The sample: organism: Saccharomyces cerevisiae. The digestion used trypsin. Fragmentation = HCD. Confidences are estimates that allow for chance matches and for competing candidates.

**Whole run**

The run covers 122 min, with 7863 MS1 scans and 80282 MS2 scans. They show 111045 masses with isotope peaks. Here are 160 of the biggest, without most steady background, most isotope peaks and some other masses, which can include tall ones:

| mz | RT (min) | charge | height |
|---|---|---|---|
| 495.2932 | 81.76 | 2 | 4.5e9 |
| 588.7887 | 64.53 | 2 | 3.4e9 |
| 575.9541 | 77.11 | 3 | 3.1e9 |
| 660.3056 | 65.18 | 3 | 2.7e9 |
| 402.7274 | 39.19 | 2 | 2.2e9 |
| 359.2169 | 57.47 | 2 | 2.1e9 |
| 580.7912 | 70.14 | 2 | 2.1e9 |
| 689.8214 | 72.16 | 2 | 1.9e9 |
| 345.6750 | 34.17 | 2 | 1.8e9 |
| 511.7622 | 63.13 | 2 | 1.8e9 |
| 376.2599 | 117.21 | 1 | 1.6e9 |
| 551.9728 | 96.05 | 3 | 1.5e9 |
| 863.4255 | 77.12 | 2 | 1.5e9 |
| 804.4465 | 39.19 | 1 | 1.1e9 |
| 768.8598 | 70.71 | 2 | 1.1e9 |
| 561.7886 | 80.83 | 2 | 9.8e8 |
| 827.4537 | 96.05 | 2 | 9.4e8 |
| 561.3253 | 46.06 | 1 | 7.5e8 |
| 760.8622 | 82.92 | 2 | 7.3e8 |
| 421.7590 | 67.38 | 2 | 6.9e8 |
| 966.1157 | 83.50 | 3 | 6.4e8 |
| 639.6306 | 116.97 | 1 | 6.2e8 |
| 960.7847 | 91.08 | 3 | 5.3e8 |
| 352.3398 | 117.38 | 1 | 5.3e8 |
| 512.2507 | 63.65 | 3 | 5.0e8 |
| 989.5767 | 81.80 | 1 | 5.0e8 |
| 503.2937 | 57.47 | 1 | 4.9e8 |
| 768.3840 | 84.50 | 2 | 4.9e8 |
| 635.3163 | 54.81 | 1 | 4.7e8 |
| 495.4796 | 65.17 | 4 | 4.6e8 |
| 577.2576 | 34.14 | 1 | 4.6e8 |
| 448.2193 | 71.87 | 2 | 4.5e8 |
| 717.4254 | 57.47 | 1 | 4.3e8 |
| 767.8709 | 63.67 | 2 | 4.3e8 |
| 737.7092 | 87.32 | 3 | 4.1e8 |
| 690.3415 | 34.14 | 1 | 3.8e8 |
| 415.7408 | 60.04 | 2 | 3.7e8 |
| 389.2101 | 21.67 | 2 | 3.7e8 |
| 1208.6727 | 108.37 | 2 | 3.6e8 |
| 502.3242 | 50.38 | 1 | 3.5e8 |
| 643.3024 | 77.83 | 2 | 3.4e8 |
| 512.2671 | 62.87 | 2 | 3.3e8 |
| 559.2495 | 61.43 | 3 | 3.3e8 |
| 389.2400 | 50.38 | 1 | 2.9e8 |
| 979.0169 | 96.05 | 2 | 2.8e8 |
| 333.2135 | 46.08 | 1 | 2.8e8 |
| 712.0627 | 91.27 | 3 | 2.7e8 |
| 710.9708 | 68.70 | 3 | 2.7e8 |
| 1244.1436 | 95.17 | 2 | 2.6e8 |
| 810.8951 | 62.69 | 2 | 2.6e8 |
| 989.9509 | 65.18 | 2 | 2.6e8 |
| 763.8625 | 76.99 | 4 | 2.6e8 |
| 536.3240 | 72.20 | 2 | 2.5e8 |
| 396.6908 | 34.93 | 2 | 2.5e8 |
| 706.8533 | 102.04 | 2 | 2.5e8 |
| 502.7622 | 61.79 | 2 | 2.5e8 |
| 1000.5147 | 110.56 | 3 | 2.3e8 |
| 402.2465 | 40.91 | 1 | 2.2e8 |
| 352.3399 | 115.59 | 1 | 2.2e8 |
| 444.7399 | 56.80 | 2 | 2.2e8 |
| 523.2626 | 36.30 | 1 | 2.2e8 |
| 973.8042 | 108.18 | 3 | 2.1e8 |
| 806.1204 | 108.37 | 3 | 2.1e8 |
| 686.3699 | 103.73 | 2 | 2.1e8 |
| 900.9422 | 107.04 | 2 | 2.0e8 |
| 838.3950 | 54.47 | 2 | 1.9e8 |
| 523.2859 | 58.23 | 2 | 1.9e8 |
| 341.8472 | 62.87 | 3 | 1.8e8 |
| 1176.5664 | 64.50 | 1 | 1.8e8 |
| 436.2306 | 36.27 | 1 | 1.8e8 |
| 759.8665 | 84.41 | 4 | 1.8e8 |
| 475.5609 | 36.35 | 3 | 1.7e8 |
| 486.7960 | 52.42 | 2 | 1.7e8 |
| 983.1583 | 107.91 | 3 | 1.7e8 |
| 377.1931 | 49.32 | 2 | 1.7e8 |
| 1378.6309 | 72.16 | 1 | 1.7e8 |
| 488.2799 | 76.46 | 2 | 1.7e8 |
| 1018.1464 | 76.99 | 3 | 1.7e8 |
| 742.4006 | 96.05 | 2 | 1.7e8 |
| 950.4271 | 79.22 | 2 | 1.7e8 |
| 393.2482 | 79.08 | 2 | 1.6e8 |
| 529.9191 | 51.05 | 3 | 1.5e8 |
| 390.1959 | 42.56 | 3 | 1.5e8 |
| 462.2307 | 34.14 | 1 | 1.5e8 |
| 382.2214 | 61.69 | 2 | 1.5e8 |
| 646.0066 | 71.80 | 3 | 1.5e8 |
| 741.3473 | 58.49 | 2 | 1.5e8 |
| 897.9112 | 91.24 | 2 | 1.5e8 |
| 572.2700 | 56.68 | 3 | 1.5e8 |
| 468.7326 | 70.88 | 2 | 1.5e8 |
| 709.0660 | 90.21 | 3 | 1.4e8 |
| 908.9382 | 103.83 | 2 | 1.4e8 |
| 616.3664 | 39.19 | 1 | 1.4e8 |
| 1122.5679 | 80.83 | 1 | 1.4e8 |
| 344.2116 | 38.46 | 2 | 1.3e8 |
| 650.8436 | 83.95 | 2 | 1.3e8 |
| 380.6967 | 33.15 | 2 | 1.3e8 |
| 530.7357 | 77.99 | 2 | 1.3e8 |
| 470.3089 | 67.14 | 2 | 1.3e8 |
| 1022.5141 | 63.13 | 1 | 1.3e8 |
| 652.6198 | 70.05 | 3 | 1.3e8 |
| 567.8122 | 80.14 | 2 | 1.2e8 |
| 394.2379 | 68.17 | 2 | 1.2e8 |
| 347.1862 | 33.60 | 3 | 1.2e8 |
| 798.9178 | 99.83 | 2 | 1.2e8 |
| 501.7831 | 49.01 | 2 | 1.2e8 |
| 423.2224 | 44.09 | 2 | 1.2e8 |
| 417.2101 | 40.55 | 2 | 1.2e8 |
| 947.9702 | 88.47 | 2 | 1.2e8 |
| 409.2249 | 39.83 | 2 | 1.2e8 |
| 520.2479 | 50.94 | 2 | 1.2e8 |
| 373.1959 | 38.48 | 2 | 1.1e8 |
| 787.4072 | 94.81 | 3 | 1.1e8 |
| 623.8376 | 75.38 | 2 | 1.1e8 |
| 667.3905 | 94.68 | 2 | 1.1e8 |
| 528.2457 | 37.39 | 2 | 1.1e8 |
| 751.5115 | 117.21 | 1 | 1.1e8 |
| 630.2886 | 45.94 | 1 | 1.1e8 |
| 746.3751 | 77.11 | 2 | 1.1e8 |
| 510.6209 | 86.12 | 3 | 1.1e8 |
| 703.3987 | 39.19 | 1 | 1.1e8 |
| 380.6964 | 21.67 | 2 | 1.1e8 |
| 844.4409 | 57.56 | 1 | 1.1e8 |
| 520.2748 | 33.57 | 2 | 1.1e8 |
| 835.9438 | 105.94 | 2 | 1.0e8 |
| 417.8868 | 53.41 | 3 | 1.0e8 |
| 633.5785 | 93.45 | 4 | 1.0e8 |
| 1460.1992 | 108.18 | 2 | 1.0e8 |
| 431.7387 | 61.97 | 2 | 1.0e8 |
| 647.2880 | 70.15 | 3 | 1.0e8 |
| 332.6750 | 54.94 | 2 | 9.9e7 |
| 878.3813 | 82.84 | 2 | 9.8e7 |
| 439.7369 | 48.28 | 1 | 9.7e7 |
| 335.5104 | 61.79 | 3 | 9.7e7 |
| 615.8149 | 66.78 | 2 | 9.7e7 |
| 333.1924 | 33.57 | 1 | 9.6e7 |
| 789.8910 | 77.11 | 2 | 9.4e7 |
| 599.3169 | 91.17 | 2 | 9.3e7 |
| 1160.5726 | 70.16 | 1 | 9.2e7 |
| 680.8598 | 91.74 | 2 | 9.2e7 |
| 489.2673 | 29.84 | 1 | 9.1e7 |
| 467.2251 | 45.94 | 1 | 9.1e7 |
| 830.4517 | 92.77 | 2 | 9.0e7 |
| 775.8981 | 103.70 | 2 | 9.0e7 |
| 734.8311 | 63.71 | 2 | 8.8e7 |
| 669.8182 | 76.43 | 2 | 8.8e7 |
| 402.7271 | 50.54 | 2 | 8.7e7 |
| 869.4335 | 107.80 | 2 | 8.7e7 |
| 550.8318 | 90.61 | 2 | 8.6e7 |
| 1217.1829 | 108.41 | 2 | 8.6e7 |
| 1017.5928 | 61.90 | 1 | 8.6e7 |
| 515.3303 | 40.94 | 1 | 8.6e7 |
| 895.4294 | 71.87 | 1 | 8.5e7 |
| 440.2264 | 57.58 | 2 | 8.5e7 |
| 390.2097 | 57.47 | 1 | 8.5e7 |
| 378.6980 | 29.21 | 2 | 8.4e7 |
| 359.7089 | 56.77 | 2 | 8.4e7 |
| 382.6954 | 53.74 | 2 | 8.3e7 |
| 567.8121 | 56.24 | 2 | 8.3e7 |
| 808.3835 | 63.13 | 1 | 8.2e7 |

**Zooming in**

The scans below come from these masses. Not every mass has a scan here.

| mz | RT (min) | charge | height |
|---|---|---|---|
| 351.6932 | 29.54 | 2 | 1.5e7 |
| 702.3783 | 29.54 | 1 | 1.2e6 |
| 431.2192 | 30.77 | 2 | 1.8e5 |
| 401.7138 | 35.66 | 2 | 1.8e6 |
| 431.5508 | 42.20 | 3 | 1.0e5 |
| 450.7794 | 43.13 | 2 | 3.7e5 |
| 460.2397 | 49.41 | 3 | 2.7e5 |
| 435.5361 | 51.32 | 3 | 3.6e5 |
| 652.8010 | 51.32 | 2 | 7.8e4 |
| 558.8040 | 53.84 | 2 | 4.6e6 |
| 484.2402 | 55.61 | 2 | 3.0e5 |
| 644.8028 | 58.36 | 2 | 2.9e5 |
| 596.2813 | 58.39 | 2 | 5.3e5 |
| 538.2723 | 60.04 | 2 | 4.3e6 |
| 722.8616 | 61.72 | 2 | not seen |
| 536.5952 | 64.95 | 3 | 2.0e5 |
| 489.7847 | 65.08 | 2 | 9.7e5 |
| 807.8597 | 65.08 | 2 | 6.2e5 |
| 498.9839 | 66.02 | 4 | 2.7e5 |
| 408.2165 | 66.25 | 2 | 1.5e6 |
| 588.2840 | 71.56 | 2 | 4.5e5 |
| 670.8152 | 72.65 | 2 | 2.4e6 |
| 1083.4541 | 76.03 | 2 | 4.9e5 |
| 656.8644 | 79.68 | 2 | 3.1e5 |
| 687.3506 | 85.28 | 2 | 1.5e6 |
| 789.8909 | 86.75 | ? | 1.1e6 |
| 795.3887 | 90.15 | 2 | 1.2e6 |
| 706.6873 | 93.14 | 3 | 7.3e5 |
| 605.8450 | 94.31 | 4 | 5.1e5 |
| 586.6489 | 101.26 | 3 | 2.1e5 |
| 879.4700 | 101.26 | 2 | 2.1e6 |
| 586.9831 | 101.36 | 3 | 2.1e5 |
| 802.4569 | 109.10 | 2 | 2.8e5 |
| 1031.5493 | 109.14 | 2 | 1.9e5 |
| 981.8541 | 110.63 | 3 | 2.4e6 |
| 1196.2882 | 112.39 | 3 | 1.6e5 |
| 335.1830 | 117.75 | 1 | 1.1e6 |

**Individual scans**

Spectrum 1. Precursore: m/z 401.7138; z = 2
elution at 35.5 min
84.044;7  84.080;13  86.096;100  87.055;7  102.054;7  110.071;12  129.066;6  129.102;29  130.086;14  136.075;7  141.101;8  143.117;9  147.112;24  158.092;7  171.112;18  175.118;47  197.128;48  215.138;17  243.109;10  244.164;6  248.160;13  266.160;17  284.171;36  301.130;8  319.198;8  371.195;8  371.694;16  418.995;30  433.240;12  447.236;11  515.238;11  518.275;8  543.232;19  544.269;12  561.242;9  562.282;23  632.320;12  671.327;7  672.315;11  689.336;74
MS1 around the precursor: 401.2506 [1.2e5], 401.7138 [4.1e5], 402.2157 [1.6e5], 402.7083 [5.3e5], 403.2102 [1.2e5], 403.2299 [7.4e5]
Assignments: 147.112 is y1 | 284.171 is y2 | 447.236 is y3 | 518.275 is y4 | 632.320 is y5 | 689.336 is y6 | 171.112 is b2 | 129.102 is y1-H2O | 130.086 is y1-NH3 | 266.160 is y2-H2O | 672.315 is y6-NH3 | 143.117 is a2 | 243.109 is internal GNA | 301.130 is internal YH | 84.080 is immonium K-NH3 | 86.096 is immonium L/I | 87.055 is immonium N | 110.071 is immonium H | 136.075 is immonium Y
Ranking:
- IGNAYHK: confident

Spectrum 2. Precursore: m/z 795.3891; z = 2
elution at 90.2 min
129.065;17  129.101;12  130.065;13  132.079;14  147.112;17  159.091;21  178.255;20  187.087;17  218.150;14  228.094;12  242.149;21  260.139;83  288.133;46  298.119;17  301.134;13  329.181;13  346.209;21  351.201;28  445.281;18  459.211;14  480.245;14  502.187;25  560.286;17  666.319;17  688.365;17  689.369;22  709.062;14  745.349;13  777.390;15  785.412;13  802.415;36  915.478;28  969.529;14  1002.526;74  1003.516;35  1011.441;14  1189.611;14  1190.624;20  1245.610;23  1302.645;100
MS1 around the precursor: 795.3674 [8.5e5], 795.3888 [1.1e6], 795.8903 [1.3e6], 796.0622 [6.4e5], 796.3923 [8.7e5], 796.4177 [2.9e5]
Assignments: 147.112 is y1 | 218.150 is y2 | 346.209 is y3 | 445.281 is y4 | 688.365 is y6 | 802.415 is y7 | 915.478 is y8 | 1002.526 is y9 | 1245.610 is y11 | 1302.645 is y12 | 288.133 is b2 | 129.101 is y1-H2O | 329.181 is y3-NH3 | 260.139 is a2 | 159.091 is immonium W
Ranking:
- TWGGWSLNQDVQAK: confident

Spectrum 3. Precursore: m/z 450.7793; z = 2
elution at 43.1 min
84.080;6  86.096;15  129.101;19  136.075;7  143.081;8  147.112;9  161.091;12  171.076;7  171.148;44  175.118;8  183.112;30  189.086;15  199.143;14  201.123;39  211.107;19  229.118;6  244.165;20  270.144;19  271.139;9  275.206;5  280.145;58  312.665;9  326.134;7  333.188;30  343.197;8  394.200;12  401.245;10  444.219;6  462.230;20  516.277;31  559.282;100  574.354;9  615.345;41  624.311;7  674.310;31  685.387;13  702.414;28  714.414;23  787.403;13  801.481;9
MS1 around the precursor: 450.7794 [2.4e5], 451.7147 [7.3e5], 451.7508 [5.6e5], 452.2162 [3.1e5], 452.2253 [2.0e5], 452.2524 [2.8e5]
Assignments: 147.112 is y1 | 275.206 is y2 | 574.354 is y5 | 702.414 is y6 | 801.481 is y7 | 401.245 is y7++ | 199.143 is b2 | 129.101 is y1-H2O | 685.387 is y6-NH3 | 343.197 is y6-NH3++ | 171.148 is a2 | 84.080 is immonium K-NH3 | 86.096 is immonium L/I
Ranking:
- VVQDALKK: confident
Probable co-eluting peptide: EVDPEGTR, 2+, precursor 451.71. Ions: 175.118 is y1 | 229.118 is b2 | 333.188 is y3 | 462.230 is y4 | 559.282 is y5 | 674.310 is y6

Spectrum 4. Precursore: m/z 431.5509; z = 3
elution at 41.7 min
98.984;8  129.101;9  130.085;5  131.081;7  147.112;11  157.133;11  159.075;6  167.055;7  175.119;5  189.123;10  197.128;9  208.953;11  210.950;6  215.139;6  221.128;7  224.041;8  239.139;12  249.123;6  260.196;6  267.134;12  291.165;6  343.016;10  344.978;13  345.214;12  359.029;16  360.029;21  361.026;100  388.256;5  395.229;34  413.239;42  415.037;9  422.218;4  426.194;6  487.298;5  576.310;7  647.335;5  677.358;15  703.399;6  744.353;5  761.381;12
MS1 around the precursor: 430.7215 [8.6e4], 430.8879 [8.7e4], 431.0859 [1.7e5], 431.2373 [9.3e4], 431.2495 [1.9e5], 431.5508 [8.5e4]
Assignments: 147.112 is y1 | 345.214 is y3 | 422.218 is b4 | 426.194 is b7++ | 129.101 is y1-H2O | 130.085 is y1-NH3
Ranking:
- HGINHEYPPTK: fairly confident

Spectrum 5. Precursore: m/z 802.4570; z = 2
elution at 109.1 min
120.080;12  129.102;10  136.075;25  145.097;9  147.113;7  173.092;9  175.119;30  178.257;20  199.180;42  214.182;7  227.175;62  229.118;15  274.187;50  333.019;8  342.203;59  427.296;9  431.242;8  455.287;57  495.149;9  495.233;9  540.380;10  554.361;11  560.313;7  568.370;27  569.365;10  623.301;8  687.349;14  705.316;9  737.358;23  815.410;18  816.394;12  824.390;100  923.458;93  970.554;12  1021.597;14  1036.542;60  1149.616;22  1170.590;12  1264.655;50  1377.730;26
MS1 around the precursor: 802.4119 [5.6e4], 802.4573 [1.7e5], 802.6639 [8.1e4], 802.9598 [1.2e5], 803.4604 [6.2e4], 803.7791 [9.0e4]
Assignments: 175.119 is y1 | 274.187 is y2 | 737.358 is y6 | 824.390 is y7 | 923.458 is y8 | 1036.542 is y9 | 1149.616 is y10 | 1264.655 is y11 | 1377.730 is y12 | 227.175 is b2 | 455.287 is b4 | 568.370 is b5 | 199.180 is a2 | 229.118 is internal ID | 342.203 is internal LID | 136.075 is immonium Y
Ranking:
- LLIDLLVSNYADVR: confident

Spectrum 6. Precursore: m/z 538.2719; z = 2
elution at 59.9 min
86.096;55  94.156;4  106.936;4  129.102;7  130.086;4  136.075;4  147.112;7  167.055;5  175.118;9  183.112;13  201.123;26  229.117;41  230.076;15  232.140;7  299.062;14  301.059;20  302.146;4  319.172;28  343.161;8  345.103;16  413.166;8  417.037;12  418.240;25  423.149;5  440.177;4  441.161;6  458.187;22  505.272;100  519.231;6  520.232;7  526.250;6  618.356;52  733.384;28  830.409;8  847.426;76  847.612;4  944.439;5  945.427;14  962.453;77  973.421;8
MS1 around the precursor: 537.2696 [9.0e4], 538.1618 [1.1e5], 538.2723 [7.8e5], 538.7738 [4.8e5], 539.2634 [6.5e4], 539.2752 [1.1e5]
Assignments: 175.118 is y1 | 232.140 is y2 | 319.172 is y3 | 418.240 is y4 | 505.272 is y5 | 618.356 is y6 | 733.384 is y7 | 847.426 is y8 | 962.453 is y9 | 229.117 is b2 | 343.161 is b3 | 458.187 is b4 | 302.146 is y3-NH3 | 944.439 is y9-H2O | 945.427 is y9-NH3 | 440.177 is b4-H2O | 441.161 is b4-NH3 | 201.123 is a2 | 230.076 is internal DN | 345.103 is internal DND | 86.096 is immonium L/I
Ranking:
- IDNDLSVSGR: confident

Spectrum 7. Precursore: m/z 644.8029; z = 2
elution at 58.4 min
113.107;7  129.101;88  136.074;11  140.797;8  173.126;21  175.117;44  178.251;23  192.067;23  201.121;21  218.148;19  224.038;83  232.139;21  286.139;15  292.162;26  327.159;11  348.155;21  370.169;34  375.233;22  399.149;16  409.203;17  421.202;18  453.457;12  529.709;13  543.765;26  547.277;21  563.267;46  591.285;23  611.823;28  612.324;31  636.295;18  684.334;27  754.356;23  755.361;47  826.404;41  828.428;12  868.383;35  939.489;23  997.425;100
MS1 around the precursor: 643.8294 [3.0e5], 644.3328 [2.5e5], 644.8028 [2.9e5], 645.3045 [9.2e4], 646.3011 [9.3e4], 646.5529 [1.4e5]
Assignments: 175.117 is y1 | 232.139 is y2 | 591.285 is y5 | 754.356 is y6 | 868.383 is y7 | 997.425 is y8 | 563.267 is y9++ | 292.162 is b2 | 421.202 is b3 | 636.295 is precursor-NH3++ | 286.139 is internal VEG | 136.074 is immonium Y
Ranking:
- YKENYMVEGR: confident

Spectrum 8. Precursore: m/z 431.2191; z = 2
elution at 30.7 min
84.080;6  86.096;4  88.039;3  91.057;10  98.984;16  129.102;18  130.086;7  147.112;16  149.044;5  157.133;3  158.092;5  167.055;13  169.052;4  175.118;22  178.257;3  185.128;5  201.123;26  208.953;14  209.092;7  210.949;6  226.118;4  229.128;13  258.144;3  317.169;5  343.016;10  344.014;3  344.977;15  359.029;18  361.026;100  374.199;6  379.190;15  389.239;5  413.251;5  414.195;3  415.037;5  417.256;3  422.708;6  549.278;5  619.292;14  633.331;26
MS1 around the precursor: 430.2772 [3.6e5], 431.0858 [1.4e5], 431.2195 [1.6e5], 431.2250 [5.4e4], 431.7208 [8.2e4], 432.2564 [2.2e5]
Assignments: 147.112 is y1 | 389.239 is y3 | 619.292 is y5 | 374.199 is y6++ | 129.102 is y1-H2O | 130.086 is y1-NH3 | 258.144 is y2-H2O | 226.118 is b2-NH3 | 422.708 is precursor-NH3++ | 84.080 is immonium K-NH3 | 86.096 is immonium L/I | 88.039 is immonium D
Ranking:
- NKDDLEK: fairly confident

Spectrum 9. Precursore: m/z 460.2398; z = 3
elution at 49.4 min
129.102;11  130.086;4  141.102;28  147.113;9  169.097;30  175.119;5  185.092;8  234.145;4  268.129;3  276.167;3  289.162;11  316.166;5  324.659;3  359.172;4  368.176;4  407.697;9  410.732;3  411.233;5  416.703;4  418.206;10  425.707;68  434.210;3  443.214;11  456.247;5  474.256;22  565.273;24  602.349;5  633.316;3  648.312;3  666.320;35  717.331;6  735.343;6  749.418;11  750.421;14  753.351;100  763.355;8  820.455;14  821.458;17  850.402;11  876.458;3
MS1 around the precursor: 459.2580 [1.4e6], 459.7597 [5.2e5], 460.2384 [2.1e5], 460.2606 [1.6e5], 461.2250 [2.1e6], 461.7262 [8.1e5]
Assignments: 147.113 is y1 | 876.458 is y7 | 633.316 is y11++ | 129.102 is y1-H2O | 130.086 is y1-NH3
Ranking:
- ISNSTIEETEKK: fairly confident

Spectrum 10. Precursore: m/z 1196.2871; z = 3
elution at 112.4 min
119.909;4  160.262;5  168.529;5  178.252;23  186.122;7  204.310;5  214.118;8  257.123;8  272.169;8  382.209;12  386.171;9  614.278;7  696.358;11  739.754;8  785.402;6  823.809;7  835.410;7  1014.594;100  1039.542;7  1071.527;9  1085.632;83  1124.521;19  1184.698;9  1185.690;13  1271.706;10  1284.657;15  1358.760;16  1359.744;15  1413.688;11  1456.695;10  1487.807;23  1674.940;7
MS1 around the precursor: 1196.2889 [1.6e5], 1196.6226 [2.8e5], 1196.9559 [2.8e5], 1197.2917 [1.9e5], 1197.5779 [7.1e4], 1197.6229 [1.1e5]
Assignments: 1014.594 is y9 | 1085.632 is y10 | 1184.698 is y11 | 1358.760 is y13 | 1487.807 is y14 | 214.118 is b2 | 1284.657 is b12 | 1413.688 is b13 | 186.122 is a2 | 257.123 is internal QQ | 382.209 is internal PGIN
Ranking:
- NVPGINSLNFDIEQQIMSVESSVAPSTIINTLR: fairly confident

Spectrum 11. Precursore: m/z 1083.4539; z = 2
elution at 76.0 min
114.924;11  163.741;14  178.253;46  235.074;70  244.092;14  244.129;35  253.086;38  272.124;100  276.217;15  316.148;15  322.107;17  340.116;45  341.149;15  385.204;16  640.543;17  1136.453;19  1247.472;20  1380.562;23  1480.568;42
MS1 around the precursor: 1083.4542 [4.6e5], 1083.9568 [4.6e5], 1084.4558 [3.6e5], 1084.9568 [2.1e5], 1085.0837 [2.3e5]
Assignments: 253.086 is y2 | 340.116 is y3 | 1136.453 is y10 | 1480.568 is y13 | 272.124 is b3 | 385.204 is b4 | 235.074 is y2-H2O | 322.107 is y3-H2O | 1247.472 is y11-NH3 | 244.129 is a3 | 244.092 is internal DQ | 316.148 is internal LDS
Ranking:
- DGVLDSVTDQDSKDSTYSM[+15.9949]S: fairly confident

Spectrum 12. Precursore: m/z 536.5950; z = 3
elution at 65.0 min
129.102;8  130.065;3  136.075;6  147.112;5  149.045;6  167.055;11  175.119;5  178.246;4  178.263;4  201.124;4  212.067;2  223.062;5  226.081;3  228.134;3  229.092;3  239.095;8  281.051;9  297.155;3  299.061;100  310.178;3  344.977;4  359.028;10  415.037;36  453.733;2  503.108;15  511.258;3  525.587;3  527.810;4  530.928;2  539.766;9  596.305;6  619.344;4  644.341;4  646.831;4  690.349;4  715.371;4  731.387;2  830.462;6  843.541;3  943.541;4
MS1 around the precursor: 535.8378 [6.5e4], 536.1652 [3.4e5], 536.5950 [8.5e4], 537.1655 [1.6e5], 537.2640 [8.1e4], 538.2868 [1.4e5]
Assignments: 175.119 is y1 | 619.344 is y5 | 310.178 is y5++ | 453.733 is y7++ | 511.258 is y8++ | 539.766 is y9++ | 596.305 is y10++ | 646.831 is y11++ | 690.349 is y12++ | 229.092 is b2 | 212.067 is b2-NH3 | 530.928 is precursor-NH3+++
Ranking:
- NNSTIGDLC[+71.0371]HGIHR: fairly confident

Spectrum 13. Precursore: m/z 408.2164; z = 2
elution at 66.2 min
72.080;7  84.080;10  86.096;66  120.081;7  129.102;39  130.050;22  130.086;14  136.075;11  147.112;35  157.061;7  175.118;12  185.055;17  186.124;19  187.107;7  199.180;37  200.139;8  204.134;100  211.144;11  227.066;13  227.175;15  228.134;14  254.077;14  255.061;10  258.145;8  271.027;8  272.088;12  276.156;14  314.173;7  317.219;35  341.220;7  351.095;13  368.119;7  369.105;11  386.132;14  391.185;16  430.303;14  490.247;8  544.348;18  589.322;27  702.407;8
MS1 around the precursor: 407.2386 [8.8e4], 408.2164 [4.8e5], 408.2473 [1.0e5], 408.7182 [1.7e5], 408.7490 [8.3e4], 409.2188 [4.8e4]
Assignments: none made
Ranking: no reliable match

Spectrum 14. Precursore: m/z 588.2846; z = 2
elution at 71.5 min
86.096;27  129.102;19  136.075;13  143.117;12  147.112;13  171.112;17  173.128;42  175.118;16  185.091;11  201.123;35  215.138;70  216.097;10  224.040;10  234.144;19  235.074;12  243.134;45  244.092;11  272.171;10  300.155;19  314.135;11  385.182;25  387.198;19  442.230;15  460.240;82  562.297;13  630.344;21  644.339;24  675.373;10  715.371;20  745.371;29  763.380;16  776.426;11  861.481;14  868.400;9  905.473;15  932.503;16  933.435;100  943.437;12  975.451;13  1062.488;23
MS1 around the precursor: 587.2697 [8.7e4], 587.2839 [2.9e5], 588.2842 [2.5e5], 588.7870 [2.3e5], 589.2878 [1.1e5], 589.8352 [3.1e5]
Assignments: 147.112 is y1 | 234.144 is y2 | 460.240 is y4 | 630.344 is y6 | 745.371 is y7 | 933.435 is y9 | 243.134 is b2 | 300.155 is b3 | 129.102 is y1-H2O | 442.230 is y4-H2O | 215.138 is a2 | 143.117 is internal GL-CO | 171.112 is internal GL | 314.135 is internal PES | 86.096 is immonium L/I
Ranking:
- LEGMDGLPESK: confident

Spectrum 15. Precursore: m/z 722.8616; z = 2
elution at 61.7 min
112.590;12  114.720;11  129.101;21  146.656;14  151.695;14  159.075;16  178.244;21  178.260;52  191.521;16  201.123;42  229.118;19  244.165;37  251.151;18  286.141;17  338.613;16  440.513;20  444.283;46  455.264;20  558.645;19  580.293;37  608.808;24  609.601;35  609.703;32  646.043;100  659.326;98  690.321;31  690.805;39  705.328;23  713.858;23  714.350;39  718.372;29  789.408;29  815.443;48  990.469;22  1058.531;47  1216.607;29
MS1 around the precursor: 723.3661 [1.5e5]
Assignments: 244.165 is y2 | 455.264 is y4 | 815.443 is y7 | 1058.531 is y9 | 580.293 is y10++ | 1216.607 is y11 | 608.808 is y11++ | 229.118 is b2 | 286.141 is b3 | 990.469 is b9 | 129.101 is y1-H2O | 201.123 is a2 | 713.858 is precursor-H2O++ | 714.350 is precursor-NH3++
Ranking:
- DLGTNEGFRPNPK: confident

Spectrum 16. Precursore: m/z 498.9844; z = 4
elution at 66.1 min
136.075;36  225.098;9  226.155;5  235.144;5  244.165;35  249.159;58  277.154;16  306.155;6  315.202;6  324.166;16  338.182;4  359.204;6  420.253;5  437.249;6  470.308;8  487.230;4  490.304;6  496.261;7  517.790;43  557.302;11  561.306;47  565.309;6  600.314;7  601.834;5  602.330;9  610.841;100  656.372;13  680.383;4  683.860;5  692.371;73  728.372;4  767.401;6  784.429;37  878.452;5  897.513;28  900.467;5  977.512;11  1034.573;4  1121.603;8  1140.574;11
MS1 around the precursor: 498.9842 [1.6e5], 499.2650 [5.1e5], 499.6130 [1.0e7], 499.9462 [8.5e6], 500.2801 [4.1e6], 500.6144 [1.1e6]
Assignments: none made
Ranking: none found

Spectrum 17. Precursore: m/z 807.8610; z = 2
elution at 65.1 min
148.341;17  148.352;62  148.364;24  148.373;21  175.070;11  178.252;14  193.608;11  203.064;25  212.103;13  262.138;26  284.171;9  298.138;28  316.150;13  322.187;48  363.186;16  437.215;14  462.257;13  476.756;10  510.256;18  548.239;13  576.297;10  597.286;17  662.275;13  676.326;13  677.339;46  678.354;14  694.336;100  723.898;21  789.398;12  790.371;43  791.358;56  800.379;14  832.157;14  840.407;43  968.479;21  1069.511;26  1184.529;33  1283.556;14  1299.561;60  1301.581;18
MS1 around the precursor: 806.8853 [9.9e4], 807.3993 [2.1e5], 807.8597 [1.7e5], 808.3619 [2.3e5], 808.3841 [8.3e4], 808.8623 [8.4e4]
Assignments: 262.138 is y2 | 462.257 is y4 | 576.297 is y5 | 677.339 is y6 | 840.407 is y7 | 968.479 is y8 | 1069.511 is y9 | 1184.529 is y10 | 1299.561 is y11 | 203.064 is b2 | 316.150 is b3 | 298.138 is b3-H2O | 175.070 is a2
Ranking:
- DSIDDTQYTNTVDK: confident

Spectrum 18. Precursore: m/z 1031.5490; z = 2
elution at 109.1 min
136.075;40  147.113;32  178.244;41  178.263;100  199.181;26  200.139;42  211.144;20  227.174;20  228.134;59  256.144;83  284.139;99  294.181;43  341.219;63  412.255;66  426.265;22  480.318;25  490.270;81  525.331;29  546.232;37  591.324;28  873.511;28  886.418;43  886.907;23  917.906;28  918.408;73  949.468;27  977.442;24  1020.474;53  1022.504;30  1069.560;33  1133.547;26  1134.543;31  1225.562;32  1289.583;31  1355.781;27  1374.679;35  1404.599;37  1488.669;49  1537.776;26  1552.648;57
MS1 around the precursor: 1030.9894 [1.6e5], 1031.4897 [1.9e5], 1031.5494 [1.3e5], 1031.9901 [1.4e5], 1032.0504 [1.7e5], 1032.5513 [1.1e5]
Assignments: 147.113 is y1 | 490.270 is y4 | 591.324 is y5 | 1020.474 is y9 | 1133.547 is y10 | 1374.679 is y12 | 1537.776 is y13 | 228.134 is b2 | 341.219 is b3 | 412.255 is b4 | 525.331 is b5 | 200.139 is a2 | 136.075 is immonium Y | 1134.543 is y10 M+1
Ranking:
- NILALYLQLAQDDTPM[+15.9949]VK: confident

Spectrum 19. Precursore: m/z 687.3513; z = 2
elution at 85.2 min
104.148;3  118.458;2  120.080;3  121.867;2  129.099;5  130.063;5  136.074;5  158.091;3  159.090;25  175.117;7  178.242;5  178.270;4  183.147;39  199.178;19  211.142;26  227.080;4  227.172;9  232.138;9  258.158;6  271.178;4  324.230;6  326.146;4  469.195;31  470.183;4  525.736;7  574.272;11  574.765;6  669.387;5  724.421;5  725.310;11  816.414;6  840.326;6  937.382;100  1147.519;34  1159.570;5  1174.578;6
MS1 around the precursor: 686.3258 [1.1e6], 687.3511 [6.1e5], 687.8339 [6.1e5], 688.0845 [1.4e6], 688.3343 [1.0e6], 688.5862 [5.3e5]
Assignments: 175.117 is y1 | 725.310 is y5 | 840.326 is y6 | 937.382 is y7 | 469.195 is y7++ | 525.736 is y8++ | 1147.519 is y9 | 574.272 is y9++ | 227.172 is b2 | 324.230 is b3 | 158.091 is y1-NH3 | 199.178 is a2 | 183.147 is internal LP-CO | 211.142 is internal LP | 136.074 is immonium Y
Ranking:
- LLPLPDEEYER: confident

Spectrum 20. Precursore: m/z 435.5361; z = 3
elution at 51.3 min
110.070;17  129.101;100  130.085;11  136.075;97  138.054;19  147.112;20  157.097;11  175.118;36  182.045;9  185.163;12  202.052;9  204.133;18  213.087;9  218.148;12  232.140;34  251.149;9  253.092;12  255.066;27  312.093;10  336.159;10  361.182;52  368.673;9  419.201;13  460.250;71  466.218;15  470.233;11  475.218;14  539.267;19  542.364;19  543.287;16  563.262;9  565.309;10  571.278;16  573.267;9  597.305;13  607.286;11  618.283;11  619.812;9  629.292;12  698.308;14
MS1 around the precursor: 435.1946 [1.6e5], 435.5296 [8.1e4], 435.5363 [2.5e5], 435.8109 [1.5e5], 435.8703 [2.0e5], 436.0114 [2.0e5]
Compared with scan 7, this peptide measures about 16.00 Da heavier. Shared peaks include that scan's y1 and y2. Shifted by that mass: scan 7's y5 to 607.286.
Assignments: 175.118 is y1 | 232.140 is y2 | 361.182 is y3 | 460.250 is y4 | 607.286 is y5 | 698.308 is b5 | 543.287 is y5-CH4SO | 136.075 is immonium Y
Ranking:
- YKENYM[+15.9949]VEGR: confident

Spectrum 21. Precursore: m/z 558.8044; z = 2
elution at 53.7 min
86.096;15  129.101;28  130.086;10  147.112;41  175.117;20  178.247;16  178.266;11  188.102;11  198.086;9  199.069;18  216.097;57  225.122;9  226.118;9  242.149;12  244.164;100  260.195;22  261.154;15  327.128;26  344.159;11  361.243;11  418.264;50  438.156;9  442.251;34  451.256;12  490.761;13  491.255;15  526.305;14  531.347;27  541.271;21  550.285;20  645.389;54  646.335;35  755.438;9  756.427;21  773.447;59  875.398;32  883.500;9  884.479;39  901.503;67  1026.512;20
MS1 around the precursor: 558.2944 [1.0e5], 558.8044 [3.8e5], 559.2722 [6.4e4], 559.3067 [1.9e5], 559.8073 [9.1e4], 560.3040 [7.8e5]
Assignments: 147.112 is y1 | 260.195 is y2 | 361.243 is y3 | 418.264 is y4 | 531.347 is y5 | 645.389 is y6 | 773.447 is y7 | 901.503 is y8 | 451.256 is y8++ | 216.097 is b2 | 129.101 is y1-H2O | 130.086 is y1-NH3 | 755.438 is y7-H2O | 756.427 is y7-NH3 | 883.500 is y8-H2O | 884.479 is y8-NH3 | 442.251 is y8-H2O++ | 198.086 is b2-H2O | 199.069 is b2-NH3 | 327.128 is b3-NH3 | 188.102 is a2 | 550.285 is precursor-NH3++ | 86.096 is immonium L/I
Ranking:
- TNQQNLGTIK: confident

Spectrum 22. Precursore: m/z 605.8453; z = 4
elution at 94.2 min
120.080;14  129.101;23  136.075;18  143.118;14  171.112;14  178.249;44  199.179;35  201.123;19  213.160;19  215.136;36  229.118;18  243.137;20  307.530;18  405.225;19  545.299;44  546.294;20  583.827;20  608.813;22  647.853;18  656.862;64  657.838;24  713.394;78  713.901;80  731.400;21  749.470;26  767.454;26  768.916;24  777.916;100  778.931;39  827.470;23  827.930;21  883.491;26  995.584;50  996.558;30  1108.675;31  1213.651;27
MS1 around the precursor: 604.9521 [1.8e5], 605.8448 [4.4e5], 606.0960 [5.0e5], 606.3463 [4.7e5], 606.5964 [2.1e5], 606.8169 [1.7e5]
Assignments: 1213.651 is y11 | 405.225 is y11+++ | 656.862 is y12++ | 713.394 is y13++ | 777.916 is y14++ | 827.470 is y15++ | 767.454 is b7 | 995.584 is b9 | 1108.675 is b10 | 647.853 is y12-H2O++ | 768.916 is y14-H2O++ | 749.470 is b7-H2O | 199.179 is a2 | 201.123 is internal LS | 213.160 is internal LV | 229.118 is internal DL | 243.137 is internal EL | 713.901 is y13++ M+1
Ranking:
- LLKPDLSVELVPLRDVC[+71.0371]GPTGK: tentative

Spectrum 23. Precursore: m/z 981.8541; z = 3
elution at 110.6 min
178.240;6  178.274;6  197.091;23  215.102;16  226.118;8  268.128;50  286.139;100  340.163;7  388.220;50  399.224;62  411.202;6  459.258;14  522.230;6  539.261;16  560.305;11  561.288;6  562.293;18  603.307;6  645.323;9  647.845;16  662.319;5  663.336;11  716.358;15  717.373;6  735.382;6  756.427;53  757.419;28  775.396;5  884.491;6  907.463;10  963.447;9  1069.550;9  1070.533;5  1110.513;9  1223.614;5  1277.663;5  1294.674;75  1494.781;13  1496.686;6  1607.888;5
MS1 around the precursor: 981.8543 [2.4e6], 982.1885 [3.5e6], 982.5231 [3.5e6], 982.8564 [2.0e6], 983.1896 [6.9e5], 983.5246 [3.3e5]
Assignments: 388.220 is y4 | 459.258 is y5 | 560.305 is y6 | 756.427 is y8 | 884.491 is y9 | 1069.550 is y11 | 1294.674 is y13 | 647.845 is y13++ | 1494.781 is y15 | 1607.888 is y16 | 215.102 is b2 | 286.139 is b3 | 399.224 is b4 | 562.293 is b5 | 663.336 is b6 | 963.447 is b9 | 1110.513 is b10 | 1223.614 is b11 | 1277.663 is y13-NH3 | 197.091 is b2-H2O | 268.128 is b3-H2O | 645.323 is b6-H2O | 716.358 is b7-H2O | 226.118 is internal PQ | 340.163 is internal PQN | 411.202 is internal PQNA | 539.261 is internal PQNAQ
Ranking:
- [+42.0106]-ATALYTANDFILISLPQNAQPVTAPGSK: confident

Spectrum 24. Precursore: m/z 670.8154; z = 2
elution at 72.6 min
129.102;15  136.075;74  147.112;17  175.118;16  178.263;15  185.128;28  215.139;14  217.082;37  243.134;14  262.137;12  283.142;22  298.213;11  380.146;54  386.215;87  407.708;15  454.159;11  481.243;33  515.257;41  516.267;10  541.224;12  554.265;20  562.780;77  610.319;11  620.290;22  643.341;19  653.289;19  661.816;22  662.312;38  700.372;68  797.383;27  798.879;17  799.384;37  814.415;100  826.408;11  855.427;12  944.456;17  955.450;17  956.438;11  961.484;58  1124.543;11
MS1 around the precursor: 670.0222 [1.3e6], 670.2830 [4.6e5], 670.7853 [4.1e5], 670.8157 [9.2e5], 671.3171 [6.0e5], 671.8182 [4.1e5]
Assignments: 175.118 is y1 | 386.215 is y3 | 515.257 is y4 | 643.341 is y5 | 700.372 is y6 | 814.415 is y7 | 407.708 is y7++ | 961.484 is y8 | 481.243 is y8++ | 1124.543 is y9 | 562.780 is y9++ | 620.290 is y10++ | 217.082 is b2 | 380.146 is b3 | 797.383 is y7-NH3 | 944.456 is y8-NH3 | 554.265 is y9-NH3++ | 661.816 is precursor-H2O++ | 662.312 is precursor-NH3++ | 136.075 is immonium Y
Ranking:
- TDYFNGKEPNR: confident

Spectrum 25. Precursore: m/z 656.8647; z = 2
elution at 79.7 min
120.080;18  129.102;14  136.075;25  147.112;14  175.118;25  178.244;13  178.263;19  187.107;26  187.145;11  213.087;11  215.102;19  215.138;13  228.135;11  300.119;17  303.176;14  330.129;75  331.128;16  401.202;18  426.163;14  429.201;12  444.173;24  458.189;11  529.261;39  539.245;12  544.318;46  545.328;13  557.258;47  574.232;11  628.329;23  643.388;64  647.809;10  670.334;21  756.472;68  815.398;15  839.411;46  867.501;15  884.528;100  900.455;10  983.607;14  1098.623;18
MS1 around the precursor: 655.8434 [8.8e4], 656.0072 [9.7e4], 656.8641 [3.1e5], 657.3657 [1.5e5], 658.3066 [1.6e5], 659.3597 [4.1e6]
Assignments: 175.118 is y1 | 303.176 is y2 | 544.318 is y4 | 643.388 is y5 | 756.472 is y6 | 884.528 is y7 | 983.607 is y8 | 1098.623 is y9 | 215.102 is b2 | 330.129 is b3 | 429.201 is b4 | 557.258 is b5 | 670.334 is b6 | 867.501 is y7-NH3 | 539.245 is b5-H2O | 187.107 is a2 | 401.202 is a4 | 529.261 is a5 | 228.135 is internal VQ | 458.189 is internal DDVQ
Ranking:
- VDDVQLVQLQR: confident

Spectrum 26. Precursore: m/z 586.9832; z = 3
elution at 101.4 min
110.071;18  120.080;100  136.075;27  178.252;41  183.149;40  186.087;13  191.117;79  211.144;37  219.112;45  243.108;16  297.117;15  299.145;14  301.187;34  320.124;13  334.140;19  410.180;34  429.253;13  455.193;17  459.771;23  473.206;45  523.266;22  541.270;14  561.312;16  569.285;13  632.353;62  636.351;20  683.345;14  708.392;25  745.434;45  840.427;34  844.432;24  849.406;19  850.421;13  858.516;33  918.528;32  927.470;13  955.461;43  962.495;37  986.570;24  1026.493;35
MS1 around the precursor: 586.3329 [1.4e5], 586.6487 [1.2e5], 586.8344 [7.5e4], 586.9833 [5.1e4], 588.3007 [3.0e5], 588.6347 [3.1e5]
Assignments: 708.392 is y6 | 918.528 is y8 | 459.771 is y8++ | 136.075 is immonium Y
Ranking:
- LSNPDEALPILVEGYK as its M+1 isotope: doubtful

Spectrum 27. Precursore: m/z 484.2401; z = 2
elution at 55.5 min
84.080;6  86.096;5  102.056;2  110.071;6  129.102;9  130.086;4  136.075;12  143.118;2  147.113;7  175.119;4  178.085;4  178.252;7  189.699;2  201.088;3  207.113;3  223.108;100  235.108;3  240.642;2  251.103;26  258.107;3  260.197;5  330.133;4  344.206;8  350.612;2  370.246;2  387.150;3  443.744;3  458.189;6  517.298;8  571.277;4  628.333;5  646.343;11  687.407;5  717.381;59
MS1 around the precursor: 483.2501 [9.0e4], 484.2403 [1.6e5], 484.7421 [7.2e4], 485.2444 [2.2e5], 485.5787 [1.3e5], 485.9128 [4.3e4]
Assignments: 147.113 is y1 | 260.197 is y2 | 517.298 is y4 | 646.343 is y5 | 717.381 is y6 | 251.103 is b2 | 129.102 is y1-H2O | 130.086 is y1-NH3 | 370.246 is y3-H2O | 628.333 is y5-H2O | 223.108 is a2 | 201.088 is internal AE | 207.113 is internal YA-CO | 235.108 is internal YA | 258.107 is internal EQ | 387.150 is internal EEQ | 458.189 is internal AEEQ | 84.080 is immonium K-NH3 | 86.096 is immonium L/I | 102.056 is immonium E | 136.075 is immonium Y
Ranking:
- SYAEEQLK: confident

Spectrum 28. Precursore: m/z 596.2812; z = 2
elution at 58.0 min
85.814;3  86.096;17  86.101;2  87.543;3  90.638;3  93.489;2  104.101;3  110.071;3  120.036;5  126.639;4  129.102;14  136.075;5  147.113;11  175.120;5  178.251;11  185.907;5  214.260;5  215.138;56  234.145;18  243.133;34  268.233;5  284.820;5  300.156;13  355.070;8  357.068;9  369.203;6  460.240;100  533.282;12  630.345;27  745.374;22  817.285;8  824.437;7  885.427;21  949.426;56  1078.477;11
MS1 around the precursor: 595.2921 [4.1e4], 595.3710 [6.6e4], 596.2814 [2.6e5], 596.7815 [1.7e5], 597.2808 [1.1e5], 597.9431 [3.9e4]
Compared with scan 14, the neutral mass is about 15.99 Da heavier. The peaks in common include that scan's b2, b3, y1, y2, y4, y6 and y7. Shifted by that mass: scan 14's y9 to 949.426.
Assignments: 147.113 is y1 | 234.145 is y2 | 460.240 is y4 | 630.345 is y6 | 745.374 is y7 | 949.426 is y9 | 1078.477 is y10 | 243.133 is b2 | 300.156 is b3 | 129.102 is y1-H2O | 885.427 is y9-CH4SO | 215.138 is a2 | 86.096 is immonium L/I
Ranking:
- LEGM[+15.9949]DGLPESK: confident

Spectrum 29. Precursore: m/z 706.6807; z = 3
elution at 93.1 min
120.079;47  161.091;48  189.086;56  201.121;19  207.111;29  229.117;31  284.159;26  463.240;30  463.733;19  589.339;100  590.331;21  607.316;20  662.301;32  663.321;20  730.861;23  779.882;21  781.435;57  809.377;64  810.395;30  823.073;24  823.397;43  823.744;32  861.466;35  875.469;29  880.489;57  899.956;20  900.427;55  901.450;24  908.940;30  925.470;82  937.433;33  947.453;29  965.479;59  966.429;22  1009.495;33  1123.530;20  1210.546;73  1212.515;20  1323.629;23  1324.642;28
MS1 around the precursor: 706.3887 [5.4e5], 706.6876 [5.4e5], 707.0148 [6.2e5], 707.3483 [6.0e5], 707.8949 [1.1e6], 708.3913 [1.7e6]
Assignments: 662.301 is y6 | 809.377 is y7 | 937.433 is y8 | 1123.530 is y9 | 1210.546 is y10 | 1323.629 is y11 | 730.861 is y12++ | 908.940 is y15++ | 965.479 is y16++ | 189.086 is b2 | 900.427 is y15-NH3++ | 284.159 is b3-H2O | 161.091 is a2 | 201.121 is internal SL | 229.117 is internal DI | 120.079 is immonium F | 1324.642 is y11 M+1
Ranking:
- TSLQDIHISWQFNQEGSK: confident

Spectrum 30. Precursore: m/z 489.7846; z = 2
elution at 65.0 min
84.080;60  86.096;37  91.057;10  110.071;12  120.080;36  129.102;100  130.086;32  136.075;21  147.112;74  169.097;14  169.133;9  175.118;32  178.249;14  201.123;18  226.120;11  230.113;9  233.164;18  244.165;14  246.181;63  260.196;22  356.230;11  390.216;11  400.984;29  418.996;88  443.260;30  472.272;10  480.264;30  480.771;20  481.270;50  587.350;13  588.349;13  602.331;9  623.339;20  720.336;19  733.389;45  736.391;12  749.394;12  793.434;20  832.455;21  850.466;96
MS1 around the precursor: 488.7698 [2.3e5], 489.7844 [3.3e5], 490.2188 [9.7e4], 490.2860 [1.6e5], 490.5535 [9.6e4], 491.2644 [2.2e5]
Assignments: 147.112 is y1 | 246.181 is y2 | 623.339 is y5 | 850.466 is y8 | 356.230 is b4 | 733.389 is b7 | 832.455 is b8 | 129.102 is y1-H2O | 130.086 is y1-NH3 | 169.097 is b2-NH3 | 226.120 is b3-NH3 | 481.270 is precursor-NH3++ | 84.080 is immonium K-NH3 | 86.096 is immonium L/I | 120.080 is immonium F
Ranking:
- KGGIFTEVK: confident

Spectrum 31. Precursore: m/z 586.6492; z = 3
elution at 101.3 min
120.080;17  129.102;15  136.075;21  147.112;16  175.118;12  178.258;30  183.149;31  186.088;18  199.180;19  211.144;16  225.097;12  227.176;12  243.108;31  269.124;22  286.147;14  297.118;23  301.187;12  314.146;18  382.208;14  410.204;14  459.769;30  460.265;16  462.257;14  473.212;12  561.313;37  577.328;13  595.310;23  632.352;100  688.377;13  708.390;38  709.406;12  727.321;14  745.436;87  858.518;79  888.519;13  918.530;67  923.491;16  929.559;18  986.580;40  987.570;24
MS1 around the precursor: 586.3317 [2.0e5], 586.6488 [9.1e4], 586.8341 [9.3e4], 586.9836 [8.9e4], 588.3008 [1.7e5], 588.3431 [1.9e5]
Assignments: 147.112 is y1 | 595.310 is y5 | 708.390 is y6 | 918.530 is y8 | 459.769 is y8++ | 727.321 is b7 | 129.102 is y1-H2O | 136.075 is immonium Y
Ranking:
- LSNPDEALPILVEGYK: fairly confident

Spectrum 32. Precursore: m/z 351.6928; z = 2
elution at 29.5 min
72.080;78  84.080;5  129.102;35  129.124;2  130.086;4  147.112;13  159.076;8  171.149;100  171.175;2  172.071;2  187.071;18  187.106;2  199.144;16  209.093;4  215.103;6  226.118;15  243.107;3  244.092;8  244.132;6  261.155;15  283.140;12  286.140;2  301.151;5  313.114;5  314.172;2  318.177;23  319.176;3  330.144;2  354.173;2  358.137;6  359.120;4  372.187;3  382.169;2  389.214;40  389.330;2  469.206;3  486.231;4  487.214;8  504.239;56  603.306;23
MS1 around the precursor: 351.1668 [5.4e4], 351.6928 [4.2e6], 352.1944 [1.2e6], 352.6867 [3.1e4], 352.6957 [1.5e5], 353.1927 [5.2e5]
Assignments: 147.112 is y1 | 261.155 is y2 | 318.177 is y3 | 389.214 is y4 | 504.239 is y5 | 603.306 is y6 | 199.144 is b2 | 314.172 is b3 | 129.102 is y1-H2O | 130.086 is y1-NH3 | 244.132 is y2-NH3 | 301.151 is y3-NH3 | 372.187 is y4-NH3 | 486.231 is y5-H2O | 487.214 is y5-NH3 | 171.149 is a2 | 159.076 is internal DA-CO | 172.071 is internal GN | 187.071 is internal DA | 187.106 is internal VD-CO | 215.103 is internal VD | 243.107 is internal AGN | 244.092 is internal DAG | 286.140 is internal VDA | 358.137 is internal DAGN | 72.080 is immonium V | 84.080 is immonium K-NH3
Ranking:
- VVDAGNK: confident

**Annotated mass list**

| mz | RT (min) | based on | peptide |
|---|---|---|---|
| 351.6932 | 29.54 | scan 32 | VVDAGNK |
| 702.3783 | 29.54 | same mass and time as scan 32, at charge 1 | VVDAGNK |
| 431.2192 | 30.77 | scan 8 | NKDDLEK |
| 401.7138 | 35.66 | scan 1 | IGNAYHK |
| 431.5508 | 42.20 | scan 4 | HGINHEYPPTK |
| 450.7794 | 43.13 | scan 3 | VVQDALKK |
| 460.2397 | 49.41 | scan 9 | ISNSTIEETEKK |
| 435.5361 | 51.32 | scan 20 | YKENYM[+15.9949]VEGR |
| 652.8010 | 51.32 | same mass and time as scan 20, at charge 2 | YKENYM[+15.9949]VEGR |
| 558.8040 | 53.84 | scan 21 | TNQQNLGTIK |
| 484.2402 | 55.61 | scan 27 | SYAEEQLK |
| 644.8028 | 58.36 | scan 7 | YKENYMVEGR |
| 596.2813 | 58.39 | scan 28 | LEGM[+15.9949]DGLPESK |
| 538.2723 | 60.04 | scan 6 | IDNDLSVSGR |
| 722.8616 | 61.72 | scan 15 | DLGTNEGFRPNPK |
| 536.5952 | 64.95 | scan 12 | NNSTIGDLC[+71.0371]HGIHR |
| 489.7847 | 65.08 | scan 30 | KGGIFTEVK |
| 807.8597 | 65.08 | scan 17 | DSIDDTQYTNTVDK |
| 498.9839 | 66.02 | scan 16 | not assigned |
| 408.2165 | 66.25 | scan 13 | not assigned |
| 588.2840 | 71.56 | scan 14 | LEGMDGLPESK |
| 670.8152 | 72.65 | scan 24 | TDYFNGKEPNR |
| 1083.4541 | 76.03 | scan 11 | DGVLDSVTDQDSKDSTYSM[+15.9949]S |
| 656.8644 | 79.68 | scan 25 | VDDVQLVQLQR |
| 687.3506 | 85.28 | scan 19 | LLPLPDEEYER |
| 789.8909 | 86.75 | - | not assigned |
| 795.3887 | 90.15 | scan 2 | TWGGWSLNQDVQAK |
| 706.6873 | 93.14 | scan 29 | TSLQDIHISWQFNQEGSK |
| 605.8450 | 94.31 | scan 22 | LLKPDLSVELVPLRDVC[+71.0371]GPTGK (uncertain) |
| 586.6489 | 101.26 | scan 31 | LSNPDEALPILVEGYK |
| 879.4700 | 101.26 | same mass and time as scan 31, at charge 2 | LSNPDEALPILVEGYK |
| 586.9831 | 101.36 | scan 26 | LSNPDEALPILVEGYK as its M+1 isotope (only a guess) |
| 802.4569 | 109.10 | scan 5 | LLIDLLVSNYADVR |
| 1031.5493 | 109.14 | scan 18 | NILALYLQLAQDDTPM[+15.9949]VK |
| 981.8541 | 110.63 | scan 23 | [+42.0106]-ATALYTANDFILISLPQNAQPVTAPGSK |
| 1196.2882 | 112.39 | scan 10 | NVPGINSLNFDIEQQIMSVESSVAPSTIINTLR |
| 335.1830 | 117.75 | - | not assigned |